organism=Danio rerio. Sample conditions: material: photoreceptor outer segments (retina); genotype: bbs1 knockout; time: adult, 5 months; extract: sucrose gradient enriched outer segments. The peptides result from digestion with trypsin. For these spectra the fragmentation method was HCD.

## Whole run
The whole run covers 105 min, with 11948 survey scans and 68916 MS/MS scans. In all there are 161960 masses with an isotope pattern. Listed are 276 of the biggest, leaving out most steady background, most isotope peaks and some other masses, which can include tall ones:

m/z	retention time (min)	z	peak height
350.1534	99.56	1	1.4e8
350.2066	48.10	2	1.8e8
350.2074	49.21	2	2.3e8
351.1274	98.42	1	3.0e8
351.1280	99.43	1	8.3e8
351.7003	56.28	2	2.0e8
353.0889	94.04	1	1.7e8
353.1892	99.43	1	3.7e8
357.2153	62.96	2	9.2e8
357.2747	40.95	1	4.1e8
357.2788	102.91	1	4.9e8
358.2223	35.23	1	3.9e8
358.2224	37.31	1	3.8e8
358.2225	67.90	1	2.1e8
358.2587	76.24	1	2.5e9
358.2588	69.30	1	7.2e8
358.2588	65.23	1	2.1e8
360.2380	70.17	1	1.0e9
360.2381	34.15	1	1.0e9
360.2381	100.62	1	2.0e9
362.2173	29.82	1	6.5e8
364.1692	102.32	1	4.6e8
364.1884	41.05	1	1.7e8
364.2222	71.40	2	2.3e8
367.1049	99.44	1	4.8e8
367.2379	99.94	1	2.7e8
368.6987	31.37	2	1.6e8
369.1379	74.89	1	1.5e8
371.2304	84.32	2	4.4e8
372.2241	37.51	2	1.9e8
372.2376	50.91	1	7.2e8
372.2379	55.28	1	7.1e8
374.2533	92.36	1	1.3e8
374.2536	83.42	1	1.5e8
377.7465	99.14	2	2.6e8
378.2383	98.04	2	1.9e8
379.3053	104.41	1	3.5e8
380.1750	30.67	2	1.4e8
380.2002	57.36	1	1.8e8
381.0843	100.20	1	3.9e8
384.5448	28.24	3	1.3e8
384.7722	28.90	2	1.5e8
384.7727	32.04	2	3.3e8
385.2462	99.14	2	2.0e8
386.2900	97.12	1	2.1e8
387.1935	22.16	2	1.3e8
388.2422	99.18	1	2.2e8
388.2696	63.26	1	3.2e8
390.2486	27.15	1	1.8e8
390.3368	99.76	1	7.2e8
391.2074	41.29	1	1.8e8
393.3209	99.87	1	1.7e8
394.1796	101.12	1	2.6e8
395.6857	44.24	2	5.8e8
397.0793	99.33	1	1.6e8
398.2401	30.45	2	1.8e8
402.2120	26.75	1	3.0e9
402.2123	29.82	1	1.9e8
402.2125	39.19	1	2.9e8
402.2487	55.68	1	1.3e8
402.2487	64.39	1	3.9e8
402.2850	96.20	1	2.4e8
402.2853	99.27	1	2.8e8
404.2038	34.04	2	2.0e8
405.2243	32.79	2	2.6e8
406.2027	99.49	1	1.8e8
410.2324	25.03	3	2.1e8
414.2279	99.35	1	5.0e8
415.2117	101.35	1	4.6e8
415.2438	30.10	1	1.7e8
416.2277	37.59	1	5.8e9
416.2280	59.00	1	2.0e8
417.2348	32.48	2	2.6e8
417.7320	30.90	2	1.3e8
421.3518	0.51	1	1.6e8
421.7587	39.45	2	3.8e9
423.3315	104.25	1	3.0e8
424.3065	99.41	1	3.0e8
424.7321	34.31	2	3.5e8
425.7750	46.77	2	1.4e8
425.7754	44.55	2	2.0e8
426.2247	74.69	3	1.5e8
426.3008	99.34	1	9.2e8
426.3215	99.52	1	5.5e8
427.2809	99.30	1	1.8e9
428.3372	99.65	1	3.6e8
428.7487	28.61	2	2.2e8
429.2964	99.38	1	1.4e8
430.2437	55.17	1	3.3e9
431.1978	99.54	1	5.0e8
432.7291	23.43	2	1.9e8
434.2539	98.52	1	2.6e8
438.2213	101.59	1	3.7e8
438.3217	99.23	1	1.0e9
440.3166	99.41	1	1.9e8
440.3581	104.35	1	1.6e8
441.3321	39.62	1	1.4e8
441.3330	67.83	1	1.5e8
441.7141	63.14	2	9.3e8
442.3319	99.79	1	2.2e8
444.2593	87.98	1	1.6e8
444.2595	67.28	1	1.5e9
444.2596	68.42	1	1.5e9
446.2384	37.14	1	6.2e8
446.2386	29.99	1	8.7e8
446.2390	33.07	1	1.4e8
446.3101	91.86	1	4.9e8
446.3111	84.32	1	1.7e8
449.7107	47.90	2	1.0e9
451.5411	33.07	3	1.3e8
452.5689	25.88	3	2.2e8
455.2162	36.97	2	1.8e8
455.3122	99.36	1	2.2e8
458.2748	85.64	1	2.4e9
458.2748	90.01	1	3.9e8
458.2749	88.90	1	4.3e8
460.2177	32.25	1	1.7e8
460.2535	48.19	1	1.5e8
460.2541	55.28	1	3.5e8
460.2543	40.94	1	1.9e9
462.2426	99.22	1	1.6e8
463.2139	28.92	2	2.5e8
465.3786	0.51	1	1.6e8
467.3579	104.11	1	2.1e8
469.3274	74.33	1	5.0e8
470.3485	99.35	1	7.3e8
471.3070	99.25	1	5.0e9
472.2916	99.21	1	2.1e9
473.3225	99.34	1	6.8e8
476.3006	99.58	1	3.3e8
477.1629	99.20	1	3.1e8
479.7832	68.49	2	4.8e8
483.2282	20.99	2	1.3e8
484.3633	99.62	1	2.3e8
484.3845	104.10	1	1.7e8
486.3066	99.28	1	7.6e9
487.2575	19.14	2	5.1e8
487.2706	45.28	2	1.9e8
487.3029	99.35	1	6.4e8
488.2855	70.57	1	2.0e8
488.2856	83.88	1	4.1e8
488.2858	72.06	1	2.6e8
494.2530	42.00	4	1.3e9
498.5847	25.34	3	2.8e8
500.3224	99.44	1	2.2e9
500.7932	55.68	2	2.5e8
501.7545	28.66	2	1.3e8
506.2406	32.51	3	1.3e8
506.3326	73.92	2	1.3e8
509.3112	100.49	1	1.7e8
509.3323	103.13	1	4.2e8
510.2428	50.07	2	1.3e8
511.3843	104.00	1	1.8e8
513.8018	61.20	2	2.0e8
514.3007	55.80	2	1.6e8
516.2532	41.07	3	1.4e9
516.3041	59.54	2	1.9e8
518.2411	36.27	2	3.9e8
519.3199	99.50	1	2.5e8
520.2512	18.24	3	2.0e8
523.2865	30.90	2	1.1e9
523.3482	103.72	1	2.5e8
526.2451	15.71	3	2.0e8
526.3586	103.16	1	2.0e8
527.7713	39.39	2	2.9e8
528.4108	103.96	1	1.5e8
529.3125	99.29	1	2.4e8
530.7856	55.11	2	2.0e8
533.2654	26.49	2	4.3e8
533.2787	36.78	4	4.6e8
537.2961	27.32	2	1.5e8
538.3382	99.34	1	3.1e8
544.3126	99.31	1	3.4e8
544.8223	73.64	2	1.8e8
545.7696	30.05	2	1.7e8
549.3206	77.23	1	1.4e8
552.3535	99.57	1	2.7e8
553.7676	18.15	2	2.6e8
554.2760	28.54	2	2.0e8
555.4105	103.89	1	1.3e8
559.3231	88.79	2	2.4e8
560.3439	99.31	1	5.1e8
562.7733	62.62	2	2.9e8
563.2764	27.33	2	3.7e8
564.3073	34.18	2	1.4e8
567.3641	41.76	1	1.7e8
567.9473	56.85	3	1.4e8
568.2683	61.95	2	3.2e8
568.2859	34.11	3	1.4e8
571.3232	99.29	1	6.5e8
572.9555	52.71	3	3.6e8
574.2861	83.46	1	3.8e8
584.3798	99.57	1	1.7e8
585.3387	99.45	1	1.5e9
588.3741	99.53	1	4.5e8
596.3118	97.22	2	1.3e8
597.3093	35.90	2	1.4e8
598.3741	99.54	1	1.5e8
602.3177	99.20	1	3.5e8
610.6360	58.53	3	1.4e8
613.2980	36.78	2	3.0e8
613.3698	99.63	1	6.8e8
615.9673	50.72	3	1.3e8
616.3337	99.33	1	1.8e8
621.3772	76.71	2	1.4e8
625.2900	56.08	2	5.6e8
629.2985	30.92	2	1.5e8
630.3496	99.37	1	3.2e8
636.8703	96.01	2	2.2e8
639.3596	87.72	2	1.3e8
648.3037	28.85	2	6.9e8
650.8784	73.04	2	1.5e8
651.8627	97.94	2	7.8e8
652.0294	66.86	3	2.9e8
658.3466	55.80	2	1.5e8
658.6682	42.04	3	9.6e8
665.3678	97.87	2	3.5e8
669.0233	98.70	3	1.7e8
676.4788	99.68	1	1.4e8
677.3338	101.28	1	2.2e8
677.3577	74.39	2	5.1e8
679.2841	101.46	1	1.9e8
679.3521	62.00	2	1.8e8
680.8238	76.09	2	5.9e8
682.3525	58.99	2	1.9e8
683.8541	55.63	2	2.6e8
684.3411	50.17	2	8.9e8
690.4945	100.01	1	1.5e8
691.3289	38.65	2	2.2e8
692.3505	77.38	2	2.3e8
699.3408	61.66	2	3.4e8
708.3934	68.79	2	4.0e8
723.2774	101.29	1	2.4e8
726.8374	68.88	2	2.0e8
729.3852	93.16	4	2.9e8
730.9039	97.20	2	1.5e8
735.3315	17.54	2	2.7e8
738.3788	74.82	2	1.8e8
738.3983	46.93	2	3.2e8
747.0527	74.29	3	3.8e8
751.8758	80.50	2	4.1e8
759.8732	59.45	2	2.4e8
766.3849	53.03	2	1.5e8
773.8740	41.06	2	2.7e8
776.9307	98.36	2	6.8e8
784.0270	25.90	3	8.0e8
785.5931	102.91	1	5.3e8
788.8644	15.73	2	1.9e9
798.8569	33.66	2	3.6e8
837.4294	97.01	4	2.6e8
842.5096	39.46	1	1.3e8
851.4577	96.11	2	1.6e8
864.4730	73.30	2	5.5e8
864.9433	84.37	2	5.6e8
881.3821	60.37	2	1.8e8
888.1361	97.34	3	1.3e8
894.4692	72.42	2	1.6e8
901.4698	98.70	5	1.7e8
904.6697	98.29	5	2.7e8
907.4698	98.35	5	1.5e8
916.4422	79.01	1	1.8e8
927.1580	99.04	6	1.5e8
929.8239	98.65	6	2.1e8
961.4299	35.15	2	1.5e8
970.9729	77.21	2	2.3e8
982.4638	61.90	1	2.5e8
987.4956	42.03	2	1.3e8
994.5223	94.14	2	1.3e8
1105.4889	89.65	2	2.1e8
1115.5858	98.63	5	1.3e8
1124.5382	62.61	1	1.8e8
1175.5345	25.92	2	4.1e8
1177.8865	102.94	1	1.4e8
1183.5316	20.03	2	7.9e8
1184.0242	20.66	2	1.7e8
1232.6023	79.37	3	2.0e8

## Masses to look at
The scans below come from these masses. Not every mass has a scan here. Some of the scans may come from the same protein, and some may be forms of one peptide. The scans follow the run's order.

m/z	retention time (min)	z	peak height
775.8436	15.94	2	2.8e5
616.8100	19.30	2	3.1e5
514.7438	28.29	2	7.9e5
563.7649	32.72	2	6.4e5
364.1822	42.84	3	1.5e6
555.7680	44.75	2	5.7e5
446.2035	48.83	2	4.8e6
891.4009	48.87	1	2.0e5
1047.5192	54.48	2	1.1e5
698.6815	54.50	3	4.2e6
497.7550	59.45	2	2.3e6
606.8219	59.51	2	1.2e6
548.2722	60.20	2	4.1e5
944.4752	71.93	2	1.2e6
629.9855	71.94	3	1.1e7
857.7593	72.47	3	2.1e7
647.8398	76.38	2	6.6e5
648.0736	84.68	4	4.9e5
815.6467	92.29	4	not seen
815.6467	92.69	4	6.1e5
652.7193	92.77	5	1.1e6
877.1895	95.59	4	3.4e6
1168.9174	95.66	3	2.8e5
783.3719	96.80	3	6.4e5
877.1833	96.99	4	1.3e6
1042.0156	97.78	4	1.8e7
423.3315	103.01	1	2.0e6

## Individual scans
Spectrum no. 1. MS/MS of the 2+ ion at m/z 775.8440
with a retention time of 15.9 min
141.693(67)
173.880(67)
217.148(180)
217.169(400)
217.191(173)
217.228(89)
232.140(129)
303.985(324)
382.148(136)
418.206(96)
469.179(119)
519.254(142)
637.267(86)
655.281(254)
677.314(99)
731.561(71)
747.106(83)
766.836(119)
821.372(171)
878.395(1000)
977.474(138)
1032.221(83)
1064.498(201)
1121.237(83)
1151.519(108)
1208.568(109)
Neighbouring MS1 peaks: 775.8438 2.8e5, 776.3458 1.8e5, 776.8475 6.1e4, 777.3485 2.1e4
What it could be:
* GGGGGGGSSVGGSSATGEGR	99%
From: palmitoyl-protein hydrolase (abhd17ab, E7FGL4)
Identified fragments: 232.140 y2; 382.148 b7-H2O; 418.206 y4; 469.179 b8-H2O; 519.254 y5; 655.281 b10-H2O; 677.314 y7; 766.836 parent-H2O 2+; 821.372 y9; 878.395 y10; 977.474 y11; 1064.498 y12; 1151.519 y13; 1208.568 y14

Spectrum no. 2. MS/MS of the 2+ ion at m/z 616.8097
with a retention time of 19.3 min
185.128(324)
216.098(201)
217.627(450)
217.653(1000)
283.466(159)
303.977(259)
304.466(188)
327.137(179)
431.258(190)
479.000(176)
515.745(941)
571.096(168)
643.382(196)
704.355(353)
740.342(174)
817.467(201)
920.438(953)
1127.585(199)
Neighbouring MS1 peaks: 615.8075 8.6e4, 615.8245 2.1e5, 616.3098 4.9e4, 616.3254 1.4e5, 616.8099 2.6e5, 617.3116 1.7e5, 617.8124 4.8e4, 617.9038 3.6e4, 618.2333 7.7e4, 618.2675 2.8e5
What it could be:
* LAQSEDSAAAAAK	90%
From: Echinoderm microtubule-associated protein-like 4 isoform X1 (eml4, A0AC58H3P8)
Identified fragments: 185.128 b2; 216.098 int. QS; 431.258 y5; 515.745 y11-H2O 2+; 704.355 y8; 920.438 y10

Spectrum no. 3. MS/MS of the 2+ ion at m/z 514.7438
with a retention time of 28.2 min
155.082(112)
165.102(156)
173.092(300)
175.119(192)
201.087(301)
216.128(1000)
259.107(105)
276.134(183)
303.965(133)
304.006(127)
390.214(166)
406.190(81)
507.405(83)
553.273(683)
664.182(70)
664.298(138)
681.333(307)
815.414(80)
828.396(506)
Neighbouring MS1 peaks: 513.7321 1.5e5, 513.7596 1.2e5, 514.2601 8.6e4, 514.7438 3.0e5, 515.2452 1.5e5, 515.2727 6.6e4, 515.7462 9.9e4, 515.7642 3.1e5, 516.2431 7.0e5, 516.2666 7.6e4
What it could be:
* AEFQYSQR	99%
From: palmitoyl-protein hydrolase (abhd17ab, E7FGL4)
Identified fragments: 173.092 a2; 175.119 y1; 201.087 b2; 276.134 int. FQ; 390.214 y3; 406.190 y6-NH3 2+; 553.273 y4; 681.333 y5; 828.396 y6

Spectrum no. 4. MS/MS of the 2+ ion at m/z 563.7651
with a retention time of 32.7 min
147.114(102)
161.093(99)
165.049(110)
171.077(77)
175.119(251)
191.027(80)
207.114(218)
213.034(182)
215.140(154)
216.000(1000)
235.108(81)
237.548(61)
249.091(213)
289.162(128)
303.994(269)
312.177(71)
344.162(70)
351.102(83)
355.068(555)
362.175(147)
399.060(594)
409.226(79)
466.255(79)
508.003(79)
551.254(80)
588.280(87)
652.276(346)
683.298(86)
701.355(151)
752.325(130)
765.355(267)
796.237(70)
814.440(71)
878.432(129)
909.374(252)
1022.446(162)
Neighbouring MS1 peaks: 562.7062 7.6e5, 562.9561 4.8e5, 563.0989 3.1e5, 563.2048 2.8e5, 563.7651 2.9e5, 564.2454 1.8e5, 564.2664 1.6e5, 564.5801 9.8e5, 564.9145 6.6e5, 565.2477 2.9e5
What it could be:
* M[Oxidation]TLLNTM[Oxidation]DR	99%
From: 2-oxoisovalerate dehydrogenase subunit alpha (bckdha, Q4VBU0)
Identified fragments: 175.119 y1; 249.091 b2; 344.162 b3-H2O; 362.175 b3; 652.276 y5; 701.355 y6-CH4SO; 765.355 y6; 814.440 y7-CH4SO; 878.432 y7

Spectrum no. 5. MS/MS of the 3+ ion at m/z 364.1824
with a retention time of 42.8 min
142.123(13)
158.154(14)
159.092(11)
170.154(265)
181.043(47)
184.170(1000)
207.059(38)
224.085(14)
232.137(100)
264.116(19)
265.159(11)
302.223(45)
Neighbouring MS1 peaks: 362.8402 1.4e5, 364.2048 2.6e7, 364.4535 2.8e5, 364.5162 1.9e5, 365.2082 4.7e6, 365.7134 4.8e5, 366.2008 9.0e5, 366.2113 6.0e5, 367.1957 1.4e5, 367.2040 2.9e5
What it could be:
* AKWDAWDAK	60%
From: Acyl-CoA-binding protein (dbi, Q6P5L2), if the peptide is right
Identified fragments: 159.092 immonium W

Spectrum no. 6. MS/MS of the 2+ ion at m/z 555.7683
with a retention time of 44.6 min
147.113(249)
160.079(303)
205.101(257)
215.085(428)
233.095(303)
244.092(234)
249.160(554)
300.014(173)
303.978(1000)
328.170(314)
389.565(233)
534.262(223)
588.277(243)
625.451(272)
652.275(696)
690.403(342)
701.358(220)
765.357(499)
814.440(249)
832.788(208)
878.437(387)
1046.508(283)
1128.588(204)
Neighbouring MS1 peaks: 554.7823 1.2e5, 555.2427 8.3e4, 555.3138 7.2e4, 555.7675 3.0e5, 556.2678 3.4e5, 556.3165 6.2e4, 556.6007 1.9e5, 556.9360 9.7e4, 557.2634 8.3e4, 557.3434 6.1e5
Relative to scan 4, this peptide measures about 15.99 Da lighter. Shared peaks include that scan's y5, y6 and y7. Shifted by that mass: that scan's b2 to 233.095.
What it could be:
* MTLLNTM[Oxidation]DR	90%
From: 2-oxoisovalerate dehydrogenase subunit alpha (bckdha, Q4VBU0)
Identified fragments: 205.101 a2; 215.085 b2-H2O; 233.095 b2; 328.170 b3-H2O; 588.277 y5-CH4SO; 652.275 y5; 701.358 y6-CH4SO; 765.357 y6; 814.440 y7-CH4SO; 878.437 y7

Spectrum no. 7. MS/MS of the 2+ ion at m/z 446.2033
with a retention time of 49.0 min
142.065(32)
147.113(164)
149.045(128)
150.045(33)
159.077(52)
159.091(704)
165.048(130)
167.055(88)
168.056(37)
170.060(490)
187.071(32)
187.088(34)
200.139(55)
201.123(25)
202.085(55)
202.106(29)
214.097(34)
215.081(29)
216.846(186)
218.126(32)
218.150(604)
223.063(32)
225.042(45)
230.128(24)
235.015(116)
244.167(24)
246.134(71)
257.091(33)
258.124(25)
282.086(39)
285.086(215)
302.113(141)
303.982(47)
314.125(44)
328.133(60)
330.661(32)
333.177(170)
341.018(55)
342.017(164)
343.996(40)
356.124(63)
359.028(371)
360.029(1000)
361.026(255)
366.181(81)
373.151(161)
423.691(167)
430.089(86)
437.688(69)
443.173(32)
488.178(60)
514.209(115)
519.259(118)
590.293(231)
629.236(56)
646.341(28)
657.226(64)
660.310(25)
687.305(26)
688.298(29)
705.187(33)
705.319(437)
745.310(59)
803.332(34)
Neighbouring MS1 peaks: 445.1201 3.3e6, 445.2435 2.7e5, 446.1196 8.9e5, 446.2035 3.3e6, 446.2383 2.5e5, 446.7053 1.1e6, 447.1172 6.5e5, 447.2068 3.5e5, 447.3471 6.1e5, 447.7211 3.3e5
What it could be:
* WDAWDAK	99%
From: Acyl-CoA-binding protein (dbi, Q6P5L2)
Identified fragments: 147.113 y1; 159.091 immonium W; 200.139 y2-H2O; 201.123 y2-NH3; 218.150 y2; 302.113 b2; 333.177 y3; 373.151 b3; 437.688 parent-NH3 2+; 488.178 int. DAWD; 519.259 y4; 590.293 y5; 687.305 y6-H2O; 688.298 y6-NH3; 705.319 y6

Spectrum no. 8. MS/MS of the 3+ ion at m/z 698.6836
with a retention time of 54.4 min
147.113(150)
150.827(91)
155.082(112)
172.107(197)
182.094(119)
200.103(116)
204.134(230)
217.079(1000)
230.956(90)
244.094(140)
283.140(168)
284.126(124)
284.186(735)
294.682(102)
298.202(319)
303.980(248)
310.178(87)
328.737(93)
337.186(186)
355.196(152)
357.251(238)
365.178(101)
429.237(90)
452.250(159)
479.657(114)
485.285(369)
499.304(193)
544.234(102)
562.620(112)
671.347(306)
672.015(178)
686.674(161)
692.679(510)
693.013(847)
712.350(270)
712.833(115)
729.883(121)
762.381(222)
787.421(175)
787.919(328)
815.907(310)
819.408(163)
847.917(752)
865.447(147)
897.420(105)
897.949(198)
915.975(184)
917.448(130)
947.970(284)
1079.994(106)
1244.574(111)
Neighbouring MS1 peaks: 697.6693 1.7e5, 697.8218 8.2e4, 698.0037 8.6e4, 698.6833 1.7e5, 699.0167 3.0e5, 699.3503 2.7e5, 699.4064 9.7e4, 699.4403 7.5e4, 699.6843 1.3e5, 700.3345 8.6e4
What it could be:
* QATVGDVNTARPGM[Oxidation]LDFTGK	90%
From: Acyl-CoA-binding protein (dbi, Q6P5L2)
Identified fragments: 147.113 y1; 172.107 a2; 182.094 b2-H2O; 200.103 b2; 204.134 y2; 283.140 b3-H2O; 284.126 b3-NH3; 452.250 y4; 671.347 b7; 692.679 parent-H2O 3+; 693.013 parent-NH3 3+; 712.350 y13 2+; 819.408 y15 2+; 847.917 y16 2+; 915.975 y18-CH4SO 2+; 947.970 y18 2+

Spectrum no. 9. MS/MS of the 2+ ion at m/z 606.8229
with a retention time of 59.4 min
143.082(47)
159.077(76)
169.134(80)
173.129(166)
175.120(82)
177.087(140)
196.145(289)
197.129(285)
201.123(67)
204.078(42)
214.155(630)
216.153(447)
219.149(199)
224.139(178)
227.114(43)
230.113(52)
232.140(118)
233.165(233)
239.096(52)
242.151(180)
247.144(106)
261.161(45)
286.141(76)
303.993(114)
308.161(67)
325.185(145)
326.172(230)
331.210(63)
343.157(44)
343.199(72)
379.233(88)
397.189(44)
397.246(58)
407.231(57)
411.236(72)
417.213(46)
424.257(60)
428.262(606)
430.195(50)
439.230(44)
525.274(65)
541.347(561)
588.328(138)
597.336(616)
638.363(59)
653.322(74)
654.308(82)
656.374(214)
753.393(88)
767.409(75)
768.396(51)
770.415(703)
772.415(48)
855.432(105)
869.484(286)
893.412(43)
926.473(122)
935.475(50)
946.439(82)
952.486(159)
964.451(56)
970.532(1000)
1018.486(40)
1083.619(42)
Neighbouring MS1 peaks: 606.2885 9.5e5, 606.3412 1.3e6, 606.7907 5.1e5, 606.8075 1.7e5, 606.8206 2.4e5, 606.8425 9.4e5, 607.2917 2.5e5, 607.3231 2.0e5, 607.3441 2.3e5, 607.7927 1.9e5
What it could be:
* FIGQELAVQHA	90%
From: palmitoyl-protein hydrolase (abhd17ab, E7FGL4)
Identified fragments: 227.114 y2; 233.165 a2; 261.161 b2; 439.230 y8-H2O 2+; 525.274 y5; 638.363 y6; 767.409 y7; 935.475 y9-NH3; 952.486 y9

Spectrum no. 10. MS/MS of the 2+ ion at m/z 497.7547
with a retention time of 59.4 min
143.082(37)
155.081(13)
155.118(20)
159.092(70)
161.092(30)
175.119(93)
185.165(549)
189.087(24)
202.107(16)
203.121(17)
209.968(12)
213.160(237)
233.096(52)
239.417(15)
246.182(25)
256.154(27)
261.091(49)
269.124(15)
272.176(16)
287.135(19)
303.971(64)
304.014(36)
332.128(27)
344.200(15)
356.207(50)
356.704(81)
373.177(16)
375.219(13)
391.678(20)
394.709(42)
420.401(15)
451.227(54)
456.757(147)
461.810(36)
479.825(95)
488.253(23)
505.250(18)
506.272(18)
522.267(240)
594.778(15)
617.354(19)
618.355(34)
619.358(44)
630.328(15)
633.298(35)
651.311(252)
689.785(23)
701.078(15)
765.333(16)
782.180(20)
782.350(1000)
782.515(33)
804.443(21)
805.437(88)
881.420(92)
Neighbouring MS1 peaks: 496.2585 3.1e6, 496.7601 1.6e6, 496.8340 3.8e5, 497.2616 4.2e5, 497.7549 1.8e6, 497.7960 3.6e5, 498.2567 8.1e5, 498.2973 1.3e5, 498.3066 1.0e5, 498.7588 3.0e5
What it could be:
* LVMEAFER	99%
From: 2-oxoisovalerate dehydrogenase subunit alpha (bckdha, Q4VBU0)
Identified fragments: 175.119 y1; 185.165 a2; 213.160 b2; 233.096 int. ME-CO; 261.091 int. ME; 287.135 y2-NH3; 332.128 int. MEA; 344.200 b3; 391.678 y6 2+; 451.227 y3; 522.267 y4; 633.298 y5-H2O; 651.311 y5; 782.350 y6; 881.420 y7

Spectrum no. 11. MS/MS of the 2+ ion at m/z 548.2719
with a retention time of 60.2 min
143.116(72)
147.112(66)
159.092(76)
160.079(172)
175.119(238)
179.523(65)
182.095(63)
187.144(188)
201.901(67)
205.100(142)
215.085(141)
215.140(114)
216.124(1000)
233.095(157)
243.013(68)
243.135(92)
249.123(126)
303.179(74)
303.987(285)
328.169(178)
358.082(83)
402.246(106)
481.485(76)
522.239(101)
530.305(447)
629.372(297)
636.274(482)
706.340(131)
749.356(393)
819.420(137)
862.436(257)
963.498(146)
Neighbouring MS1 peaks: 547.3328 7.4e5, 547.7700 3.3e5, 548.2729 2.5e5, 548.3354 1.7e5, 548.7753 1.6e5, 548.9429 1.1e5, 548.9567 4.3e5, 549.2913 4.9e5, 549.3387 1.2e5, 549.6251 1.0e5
What it could be:
* MTLLNTMDR selected as M+1	99%
From: 2-oxoisovalerate dehydrogenase subunit alpha (bckdha, Q4VBU0)
Identified fragments: 175.119 y1; 205.100 a2; 215.085 b2-H2O; 233.095 b2; 328.169 b3-H2O; 522.239 y4; 636.274 y5; 749.356 y6; 862.436 y7; 963.498 y8

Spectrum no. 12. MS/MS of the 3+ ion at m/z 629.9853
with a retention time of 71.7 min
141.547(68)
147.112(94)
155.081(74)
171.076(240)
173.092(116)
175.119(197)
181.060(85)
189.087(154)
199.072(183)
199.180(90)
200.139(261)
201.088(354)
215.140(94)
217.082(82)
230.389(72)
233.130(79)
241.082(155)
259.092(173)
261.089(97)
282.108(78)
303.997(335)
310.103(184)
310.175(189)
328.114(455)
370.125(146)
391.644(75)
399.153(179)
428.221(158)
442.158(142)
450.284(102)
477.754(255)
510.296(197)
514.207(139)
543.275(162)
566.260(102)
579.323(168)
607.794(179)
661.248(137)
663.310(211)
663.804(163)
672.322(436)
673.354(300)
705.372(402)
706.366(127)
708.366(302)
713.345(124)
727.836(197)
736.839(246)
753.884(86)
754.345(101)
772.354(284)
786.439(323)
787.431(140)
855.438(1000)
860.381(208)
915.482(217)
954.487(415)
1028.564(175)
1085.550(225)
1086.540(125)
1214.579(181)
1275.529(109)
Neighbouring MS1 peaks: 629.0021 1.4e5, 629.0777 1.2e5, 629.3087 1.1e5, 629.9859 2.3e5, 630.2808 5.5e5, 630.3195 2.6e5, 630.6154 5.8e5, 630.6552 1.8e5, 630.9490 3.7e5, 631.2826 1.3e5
What it could be:
* AKPTDAEM[Oxidation]LEIYSLYK	99%
From: Acyl-CoA-binding protein (dbi, Q6P5L2)
Identified fragments: 147.112 y1; 200.139 b2; 310.175 y2; 510.296 y4; 673.354 y5; 713.345 b7; 786.439 y6; 860.381 b8; 915.482 y7; 1028.564 y8
Apparently also in the isolation window: ESEAEEEMVFEEFKR, charge 3, m/z 630.28; its peaks: 175.119 y1; 217.082 b2; 450.284 y3; 579.323 y4; 708.366 y5; 855.438 y6; 1085.550 y8; 1214.579 y9

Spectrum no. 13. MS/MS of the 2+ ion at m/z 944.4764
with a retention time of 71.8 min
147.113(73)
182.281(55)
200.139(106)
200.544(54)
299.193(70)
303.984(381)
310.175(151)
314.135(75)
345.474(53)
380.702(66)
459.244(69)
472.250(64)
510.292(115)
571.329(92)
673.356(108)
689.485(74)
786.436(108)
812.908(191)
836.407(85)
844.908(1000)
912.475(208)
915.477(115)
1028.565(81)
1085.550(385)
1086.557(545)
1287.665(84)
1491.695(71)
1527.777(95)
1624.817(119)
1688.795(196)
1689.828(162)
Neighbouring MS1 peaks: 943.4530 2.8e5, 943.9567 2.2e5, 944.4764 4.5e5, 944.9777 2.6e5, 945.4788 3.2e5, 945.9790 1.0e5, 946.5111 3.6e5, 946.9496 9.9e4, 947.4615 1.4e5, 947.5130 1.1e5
Same neutral mass as scan 12, in a different charge state and at about the same time. Recurring here: that scan's b2, y1, y2, y4, y5, y6, y7 and y8.
What it could be:
* AKPTDAEM[Oxidation]LEIYSLYK	99%
From: Acyl-CoA-binding protein (dbi, Q6P5L2)
Identified fragments: 147.113 y1; 200.139 b2; 310.175 y2; 314.135 int. PTD; 510.292 y4; 673.356 y5; 786.436 y6; 812.908 y14-CH4SO 2+; 844.908 y14 2+; 912.475 parent-CH4SO 2+; 915.477 y7; 1028.565 y8; 1624.817 y14-CH4SO; 1688.795 y14

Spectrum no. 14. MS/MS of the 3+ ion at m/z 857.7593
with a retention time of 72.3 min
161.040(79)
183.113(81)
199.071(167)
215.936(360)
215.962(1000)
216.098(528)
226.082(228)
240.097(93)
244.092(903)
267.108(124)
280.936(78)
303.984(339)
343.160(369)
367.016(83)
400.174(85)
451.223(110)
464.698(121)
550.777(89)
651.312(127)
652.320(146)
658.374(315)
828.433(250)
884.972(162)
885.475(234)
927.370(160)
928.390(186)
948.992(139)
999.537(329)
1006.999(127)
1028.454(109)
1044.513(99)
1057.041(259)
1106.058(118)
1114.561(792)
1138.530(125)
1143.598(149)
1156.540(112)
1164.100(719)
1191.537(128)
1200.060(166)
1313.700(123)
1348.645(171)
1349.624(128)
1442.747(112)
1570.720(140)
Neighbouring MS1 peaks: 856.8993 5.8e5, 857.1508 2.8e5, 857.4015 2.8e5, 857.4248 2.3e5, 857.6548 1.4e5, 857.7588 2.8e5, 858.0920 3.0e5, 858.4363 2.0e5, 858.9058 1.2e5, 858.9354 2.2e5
What it could be: no reliable match

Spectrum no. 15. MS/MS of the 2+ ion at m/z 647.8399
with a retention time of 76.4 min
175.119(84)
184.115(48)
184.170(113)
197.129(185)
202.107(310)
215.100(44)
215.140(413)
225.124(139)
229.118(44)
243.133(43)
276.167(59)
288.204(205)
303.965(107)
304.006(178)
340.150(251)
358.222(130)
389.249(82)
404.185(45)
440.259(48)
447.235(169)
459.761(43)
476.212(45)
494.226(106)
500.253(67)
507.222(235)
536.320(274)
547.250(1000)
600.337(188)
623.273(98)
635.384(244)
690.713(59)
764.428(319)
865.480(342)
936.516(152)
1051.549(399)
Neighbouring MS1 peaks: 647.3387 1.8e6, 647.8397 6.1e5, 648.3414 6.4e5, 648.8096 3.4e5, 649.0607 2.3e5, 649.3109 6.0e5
What it could be:
* ELDATEVFLTR selected as M+1	99%
From: palmitoyl-protein hydrolase (abhd17ab, E7FGL4)
Identified fragments: 175.119 y1; 215.140 a2; 225.124 b2-H2O; 229.118 int. LD; 243.133 b2; 276.167 y2; 340.150 b3-H2O; 389.249 y3; 459.761 y8-H2O 2+; 536.320 y4; 635.384 y5; 764.428 y6; 865.480 y7; 936.516 y8; 1051.549 y9

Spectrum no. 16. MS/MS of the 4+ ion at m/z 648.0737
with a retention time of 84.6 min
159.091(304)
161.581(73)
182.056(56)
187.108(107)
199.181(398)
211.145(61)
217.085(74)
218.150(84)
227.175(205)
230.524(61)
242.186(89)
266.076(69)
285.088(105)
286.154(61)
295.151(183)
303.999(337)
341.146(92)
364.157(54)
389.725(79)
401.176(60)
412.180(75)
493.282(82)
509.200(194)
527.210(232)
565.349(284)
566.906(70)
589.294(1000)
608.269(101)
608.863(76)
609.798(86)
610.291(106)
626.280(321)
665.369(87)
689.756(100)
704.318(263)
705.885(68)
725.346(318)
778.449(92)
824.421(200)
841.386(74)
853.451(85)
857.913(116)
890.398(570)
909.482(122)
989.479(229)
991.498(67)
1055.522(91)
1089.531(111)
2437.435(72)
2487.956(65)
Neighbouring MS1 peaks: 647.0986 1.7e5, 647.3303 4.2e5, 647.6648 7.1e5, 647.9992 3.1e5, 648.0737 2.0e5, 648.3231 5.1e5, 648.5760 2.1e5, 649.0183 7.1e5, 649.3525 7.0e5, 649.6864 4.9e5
What it could be:
* LKPNPDLMFTDVYDEM[Oxidation]VPHIAK	90%
From: 2-oxoisovalerate dehydrogenase subunit alpha (bckdha, Q4VBU0)
Identified fragments: 218.150 y2; 242.186 b2; 389.725 b7 2+; 565.349 y5; 609.798 y10 2+; 665.369 b6; 778.449 b7; 909.482 b8; 1055.522 y9

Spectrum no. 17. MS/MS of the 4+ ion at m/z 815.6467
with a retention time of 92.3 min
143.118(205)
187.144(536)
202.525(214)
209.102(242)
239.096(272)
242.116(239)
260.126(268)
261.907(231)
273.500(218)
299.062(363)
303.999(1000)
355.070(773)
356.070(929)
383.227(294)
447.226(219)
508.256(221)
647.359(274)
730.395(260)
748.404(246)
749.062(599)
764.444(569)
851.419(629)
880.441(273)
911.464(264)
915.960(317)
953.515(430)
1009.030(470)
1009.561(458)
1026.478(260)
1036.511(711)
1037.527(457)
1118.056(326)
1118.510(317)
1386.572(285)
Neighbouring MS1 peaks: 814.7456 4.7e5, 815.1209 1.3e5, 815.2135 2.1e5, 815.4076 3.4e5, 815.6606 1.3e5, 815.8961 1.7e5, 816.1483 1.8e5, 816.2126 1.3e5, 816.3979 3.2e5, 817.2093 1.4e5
What it could be:
* HALPDLTYDYGALEPHIC[Carbamidomethyl]AEIMQLHHSK	90%
From: Superoxide dismutase (sod2, Q6P980)
Identified fragments: 209.102 b2; 447.226 b8-H2O 2+; 508.256 y4; 647.359 b6; 730.395 b7-H2O; 748.404 b7; 880.441 y7; 911.464 b8; 1026.478 b9

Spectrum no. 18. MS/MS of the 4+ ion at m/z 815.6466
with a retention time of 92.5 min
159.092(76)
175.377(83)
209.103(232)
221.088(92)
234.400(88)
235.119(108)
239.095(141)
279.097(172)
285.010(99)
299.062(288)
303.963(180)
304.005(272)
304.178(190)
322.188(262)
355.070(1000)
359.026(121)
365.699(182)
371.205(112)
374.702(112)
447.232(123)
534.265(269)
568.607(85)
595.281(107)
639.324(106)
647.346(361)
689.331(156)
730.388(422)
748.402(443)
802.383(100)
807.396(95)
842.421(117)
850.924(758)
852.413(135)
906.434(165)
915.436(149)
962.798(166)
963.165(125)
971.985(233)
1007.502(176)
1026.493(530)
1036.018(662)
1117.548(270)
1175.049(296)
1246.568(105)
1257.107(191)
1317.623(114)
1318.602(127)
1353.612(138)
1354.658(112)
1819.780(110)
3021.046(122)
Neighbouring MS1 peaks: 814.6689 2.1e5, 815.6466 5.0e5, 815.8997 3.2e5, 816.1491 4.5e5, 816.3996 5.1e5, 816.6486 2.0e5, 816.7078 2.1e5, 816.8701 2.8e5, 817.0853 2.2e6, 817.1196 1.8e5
Same precursor as scan 17 and at about the same time. The peaks in common include scan 17's b2, b6, b7 and b9.
What it could be:
* HALPDLTYDYGALEPHIC[Carbamidomethyl]AEIMQLHHSK	99%
From: Superoxide dismutase (sod2, Q6P980)
Identified fragments: 209.103 b2; 235.119 int. PH; 279.097 int. YD; 304.178 b3-H2O; 322.188 b3; 365.699 b7-H2O 2+; 371.205 y3; 374.702 b7 2+; 447.232 b8-H2O 2+; 534.265 b5; 595.281 b10 2+; 647.346 b6; 730.388 b7-H2O; 748.402 b7; 802.383 y13 2+; 842.421 y14-NH3 2+; 850.924 y14 2+; 906.434 y15-H2O 2+; 915.436 y15 2+; 971.985 y16 2+; 1007.502 y17 2+; 1026.493 b9; 1036.018 y18 2+; 1117.548 y19 2+; 1175.049 y20 2+; 1246.568 b11; 1317.623 b12; 1354.658 y23-H2O 2+

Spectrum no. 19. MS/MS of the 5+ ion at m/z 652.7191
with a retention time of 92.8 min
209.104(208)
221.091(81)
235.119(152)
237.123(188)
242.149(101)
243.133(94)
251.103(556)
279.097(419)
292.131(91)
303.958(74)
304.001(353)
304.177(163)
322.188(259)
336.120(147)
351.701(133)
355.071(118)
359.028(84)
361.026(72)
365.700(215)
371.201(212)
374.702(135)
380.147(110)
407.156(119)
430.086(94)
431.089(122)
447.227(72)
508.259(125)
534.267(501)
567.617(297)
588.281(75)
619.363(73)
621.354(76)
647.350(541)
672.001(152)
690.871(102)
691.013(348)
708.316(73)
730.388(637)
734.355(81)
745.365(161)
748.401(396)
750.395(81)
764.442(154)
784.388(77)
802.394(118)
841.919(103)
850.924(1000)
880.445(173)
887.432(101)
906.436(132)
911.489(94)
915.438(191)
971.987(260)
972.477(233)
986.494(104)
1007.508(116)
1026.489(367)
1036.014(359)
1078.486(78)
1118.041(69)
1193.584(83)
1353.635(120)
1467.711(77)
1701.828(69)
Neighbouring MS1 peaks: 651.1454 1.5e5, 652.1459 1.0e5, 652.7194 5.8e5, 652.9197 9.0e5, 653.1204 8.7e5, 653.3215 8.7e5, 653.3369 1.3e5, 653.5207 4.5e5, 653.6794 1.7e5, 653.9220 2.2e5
The same neutral mass as scan 17, at another charge. Shared peaks include that scan's b2, b6, b7, b9, y4 and y7.
What it could be:
* HALPDLTYDYGALEPHIC[Carbamidomethyl]AEIMQLHHSK	99%
From: Superoxide dismutase (sod2, Q6P980)
Identified fragments: 209.104 b2; 221.091 int. YG; 235.119 int. PH; 242.149 int. QL; 243.133 int. LE; 251.103 int. YD-CO; 279.097 int. YD; 292.131 int. YGA; 304.177 b3-H2O; 322.188 b3; 336.120 int. DYG; 365.700 b7-H2O 2+; 371.201 y3; 374.702 b7 2+; 380.147 int. TYD; 407.156 int. DYGA; 447.227 b8-H2O 2+; 508.259 y4; 534.267 b5; 567.617 y14 3+; 621.354 y5; 647.350 b6; 672.001 y17 3+; 691.013 y18 3+; 708.316 int. PHIC[Carbamidomethyl]AE; 730.388 b7-H2O; 745.365 y19 3+; 748.401 b7; 802.394 y13 2+; 841.919 y14-H2O 2+; 850.924 y14 2+; 880.445 y7; 906.436 y15-H2O 2+; 915.438 y15 2+; 971.987 y16 2+; 1007.508 y17 2+; 1026.489 b9; 1036.014 y18 2+; 1353.635 y11

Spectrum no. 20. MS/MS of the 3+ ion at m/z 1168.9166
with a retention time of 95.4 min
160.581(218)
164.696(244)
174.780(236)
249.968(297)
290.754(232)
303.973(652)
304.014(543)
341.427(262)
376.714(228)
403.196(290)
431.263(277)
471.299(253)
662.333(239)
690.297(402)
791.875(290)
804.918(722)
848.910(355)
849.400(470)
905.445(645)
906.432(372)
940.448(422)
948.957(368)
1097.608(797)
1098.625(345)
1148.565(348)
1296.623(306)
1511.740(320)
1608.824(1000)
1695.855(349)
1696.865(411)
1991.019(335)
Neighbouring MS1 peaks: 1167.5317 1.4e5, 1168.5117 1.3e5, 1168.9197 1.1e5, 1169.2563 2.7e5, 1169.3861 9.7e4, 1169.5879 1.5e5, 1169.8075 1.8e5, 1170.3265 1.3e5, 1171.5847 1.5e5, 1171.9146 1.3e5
What it could be:
* FNGGGHINHTIFWTNLSPNGGGEPQGELLEAIK	60%
From: Superoxide dismutase (sod2, Q6P980), if the peptide is right
Identified fragments: 662.333 y13-NH3 2+; 791.875 b14 2+; 804.918 y16 2+; 848.910 b15 2+; 905.445 b16 2+; 940.448 b17-NH3 2+; 948.957 b17 2+; 1097.608 y10; 1148.565 b11; 1511.740 y15; 1608.824 y16; 1695.855 y17; 1696.865 y17 isotope

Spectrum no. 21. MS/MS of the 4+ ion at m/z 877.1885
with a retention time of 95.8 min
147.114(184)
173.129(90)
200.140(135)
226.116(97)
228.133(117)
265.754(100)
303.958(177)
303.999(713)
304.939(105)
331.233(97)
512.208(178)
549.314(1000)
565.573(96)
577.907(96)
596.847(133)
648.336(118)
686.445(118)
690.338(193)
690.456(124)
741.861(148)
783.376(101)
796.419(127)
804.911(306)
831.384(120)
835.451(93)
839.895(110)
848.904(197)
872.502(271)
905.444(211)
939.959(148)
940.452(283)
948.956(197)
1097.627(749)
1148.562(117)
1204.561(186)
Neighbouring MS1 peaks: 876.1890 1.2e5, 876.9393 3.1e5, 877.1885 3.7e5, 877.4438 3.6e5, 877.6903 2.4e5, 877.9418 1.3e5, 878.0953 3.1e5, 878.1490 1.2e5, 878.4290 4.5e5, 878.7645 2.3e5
What it could be:
* FNGGGHINHTIFWTNLSPNGGGEPQGELLEAIK selected as M+1	90%
From: Superoxide dismutase (sod2, Q6P980)
Identified fragments: 147.114 y1; 200.140 int. IN-CO; 228.133 int. IN; 331.233 y3; 512.208 int. PNGGGE; 549.314 y10 2+; 686.445 y6; 783.376 b14-NH3 2+; 804.911 y16 2+; 839.895 b15-H2O 2+; 848.904 b15 2+; 872.502 y8; 905.444 b16 2+; 939.959 b17-H2O 2+; 940.452 b27 3+; 948.956 b17 2+; 1097.627 y10; 1148.562 b11; 1204.561 b23 2+

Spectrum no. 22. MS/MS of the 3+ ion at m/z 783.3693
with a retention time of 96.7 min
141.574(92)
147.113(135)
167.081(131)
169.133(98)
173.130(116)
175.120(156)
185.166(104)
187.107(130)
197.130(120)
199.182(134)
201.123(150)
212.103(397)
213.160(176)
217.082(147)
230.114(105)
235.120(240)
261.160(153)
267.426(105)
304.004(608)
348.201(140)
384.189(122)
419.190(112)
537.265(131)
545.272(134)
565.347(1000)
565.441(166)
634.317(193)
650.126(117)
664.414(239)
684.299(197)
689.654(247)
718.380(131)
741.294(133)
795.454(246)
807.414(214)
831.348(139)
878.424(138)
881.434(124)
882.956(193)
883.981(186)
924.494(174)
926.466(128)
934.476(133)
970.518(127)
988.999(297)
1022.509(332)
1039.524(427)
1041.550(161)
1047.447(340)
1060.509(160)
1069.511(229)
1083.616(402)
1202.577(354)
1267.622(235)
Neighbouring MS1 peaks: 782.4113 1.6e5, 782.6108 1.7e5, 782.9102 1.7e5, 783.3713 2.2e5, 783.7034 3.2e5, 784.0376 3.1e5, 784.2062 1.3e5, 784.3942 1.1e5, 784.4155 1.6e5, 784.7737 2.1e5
What it could be:
* PNPDLM[Oxidation]FTDVYDEMVPHIAK	99%
From: 2-oxoisovalerate dehydrogenase subunit alpha (bckdha, Q4VBU0)
Identified fragments: 147.113 y1; 201.123 y2-NH3; 212.103 b2; 348.201 int. PHI; 537.265 b5; 565.347 y5; 664.414 y6; 684.299 b6; 795.454 y7; 924.494 y8; 1022.509 y9-NH3; 1039.524 y9; 1047.447 b9; 1202.577 y10

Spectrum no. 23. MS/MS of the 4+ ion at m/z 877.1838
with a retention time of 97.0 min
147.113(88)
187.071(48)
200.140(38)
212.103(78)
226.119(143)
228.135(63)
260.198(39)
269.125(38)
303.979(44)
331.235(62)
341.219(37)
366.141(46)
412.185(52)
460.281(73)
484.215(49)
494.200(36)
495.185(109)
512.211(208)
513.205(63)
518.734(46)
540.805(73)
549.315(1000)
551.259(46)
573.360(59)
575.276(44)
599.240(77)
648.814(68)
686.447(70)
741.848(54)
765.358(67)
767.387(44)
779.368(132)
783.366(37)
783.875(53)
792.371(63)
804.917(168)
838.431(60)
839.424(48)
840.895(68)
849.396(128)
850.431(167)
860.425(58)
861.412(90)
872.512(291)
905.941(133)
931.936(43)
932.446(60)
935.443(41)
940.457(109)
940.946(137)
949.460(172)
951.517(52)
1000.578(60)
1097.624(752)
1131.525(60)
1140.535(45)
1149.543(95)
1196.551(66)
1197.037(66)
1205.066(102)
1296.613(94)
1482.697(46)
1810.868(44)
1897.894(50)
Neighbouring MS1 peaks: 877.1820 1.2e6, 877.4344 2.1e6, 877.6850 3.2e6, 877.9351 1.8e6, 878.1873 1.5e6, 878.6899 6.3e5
What it could be:
* FN[Deamidated]GGGHINHTIFWTNLSPNGGGEPQGELLEAIK	85%
* FNGGGHIN[Deamidated]HTIFWTNLSPNGGGEPQGELLEAIK	5%
These differ only in where the modification sits.
From: Superoxide dismutase (sod2, Q6P980)
Identified fragments for the leading candidate: 147.113 y1; 187.071 int. GE; 200.140 int. IN-CO; 212.103 int. PN; 226.119 int. PQ; 228.135 int. IN; 260.198 y2; 269.125 int. PNG; 331.235 y3; 412.185 int. GEPQ; 460.281 y4; 512.211 int. PNGGGE; 518.734 b10 2+; 540.805 y10-NH3 2+; 549.315 y10 2+; 573.360 y5; 575.276 b11 2+; 648.814 b12 2+; 686.447 y6; 741.848 b13 2+; 783.366 b14-H2O 2+; 783.875 b14-H2O 2+ isotope; 792.371 b14 2+; 804.917 y16 2+; 839.424 y17-H2O 2+; 849.396 b15 2+; 872.512 y8; 905.941 b16 2+; 940.457 b17-H2O 2+; 940.946 b17-NH3 2+; 949.460 b17 2+; 1000.578 y9; 1097.624 y10; 1131.525 b11-H2O; 1140.535 b22 2+; 1149.543 b11; 1196.551 b23-NH3 2+; 1205.066 b23 2+; 1296.613 b12; 1482.697 b13; 1810.868 b16; 1897.894 b17

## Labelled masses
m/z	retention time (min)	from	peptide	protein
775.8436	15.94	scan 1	GGGGGGGSSVGGSSATGEGR	abhd17ab
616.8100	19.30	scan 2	LAQSEDSAAAAAK	eml4
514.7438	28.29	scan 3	AEFQYSQR	abhd17ab
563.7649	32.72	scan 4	M[Oxidation]TLLNTM[Oxidation]DR	bckdha
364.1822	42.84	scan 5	AKWDAWDAK (uncertain)	dbi, if the peptide is right
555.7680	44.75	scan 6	MTLLNTM[Oxidation]DR	bckdha
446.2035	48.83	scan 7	WDAWDAK	dbi
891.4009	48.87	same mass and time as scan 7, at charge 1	WDAWDAK	dbi
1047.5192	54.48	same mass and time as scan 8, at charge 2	QATVGDVNTARPGM[Oxidation]LDFTGK	dbi
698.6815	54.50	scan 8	QATVGDVNTARPGM[Oxidation]LDFTGK	dbi
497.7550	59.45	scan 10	LVMEAFER	bckdha
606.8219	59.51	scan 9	FIGQELAVQHA	abhd17ab
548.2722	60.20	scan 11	MTLLNTMDR selected as M+1	bckdha
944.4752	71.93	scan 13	AKPTDAEM[Oxidation]LEIYSLYK	dbi
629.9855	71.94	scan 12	AKPTDAEM[Oxidation]LEIYSLYK	dbi
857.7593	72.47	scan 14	unassigned	-
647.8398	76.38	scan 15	ELDATEVFLTR selected as M+1	abhd17ab
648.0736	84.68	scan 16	LKPNPDLMFTDVYDEM[Oxidation]VPHIAK	bckdha
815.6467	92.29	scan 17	HALPDLTYDYGALEPHIC[Carbamidomethyl]AEIMQLHHSK	sod2
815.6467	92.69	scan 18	HALPDLTYDYGALEPHIC[Carbamidomethyl]AEIMQLHHSK	sod2
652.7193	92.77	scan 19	HALPDLTYDYGALEPHIC[Carbamidomethyl]AEIMQLHHSK	sod2
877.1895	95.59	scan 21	FNGGGHINHTIFWTNLSPNGGGEPQGELLEAIK selected as M+1	sod2
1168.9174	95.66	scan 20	FNGGGHINHTIFWTNLSPNGGGEPQGELLEAIK (uncertain)	sod2, if the peptide is right
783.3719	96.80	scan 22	PNPDLM[Oxidation]FTDVYDEMVPHIAK	bckdha
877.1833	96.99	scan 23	FN[Deamidated]GGGHINHTIFWTNLSPNGGGEPQGELLEAIK (site uncertain)	sod2
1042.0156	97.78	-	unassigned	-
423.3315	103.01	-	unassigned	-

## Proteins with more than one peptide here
- Scans 1, 3, 9 and 15: 4 peptides of palmitoyl-protein hydrolase (abhd17ab, E7FGL4). These scans cover residues 60-79, 88-106 and 314-324 of its 324 residues.
- Scans 4, 6, 10, 11, 16 and 22: 4 peptides of 2-oxoisovalerate dehydrogenase subunit alpha (bckdha, Q4VBU0). These scans cover residues 110-118, 390-397 and 402-423 of its 446 residues.
- Scans 7, 8, 12 and 13: 3 peptides of Acyl-CoA-binding protein (dbi, Q6P5L2). These scans cover residues 18-53 and 56-62 of its 87 residues. Scan 5 may belong here too.
- Scans 17, 18, 19, 21 and 23: 2 peptides of Superoxide dismutase (sod2, Q6P980). These scans cover residues 28-55 and 92-124 of its 224 residues. Scan 20 may belong here too.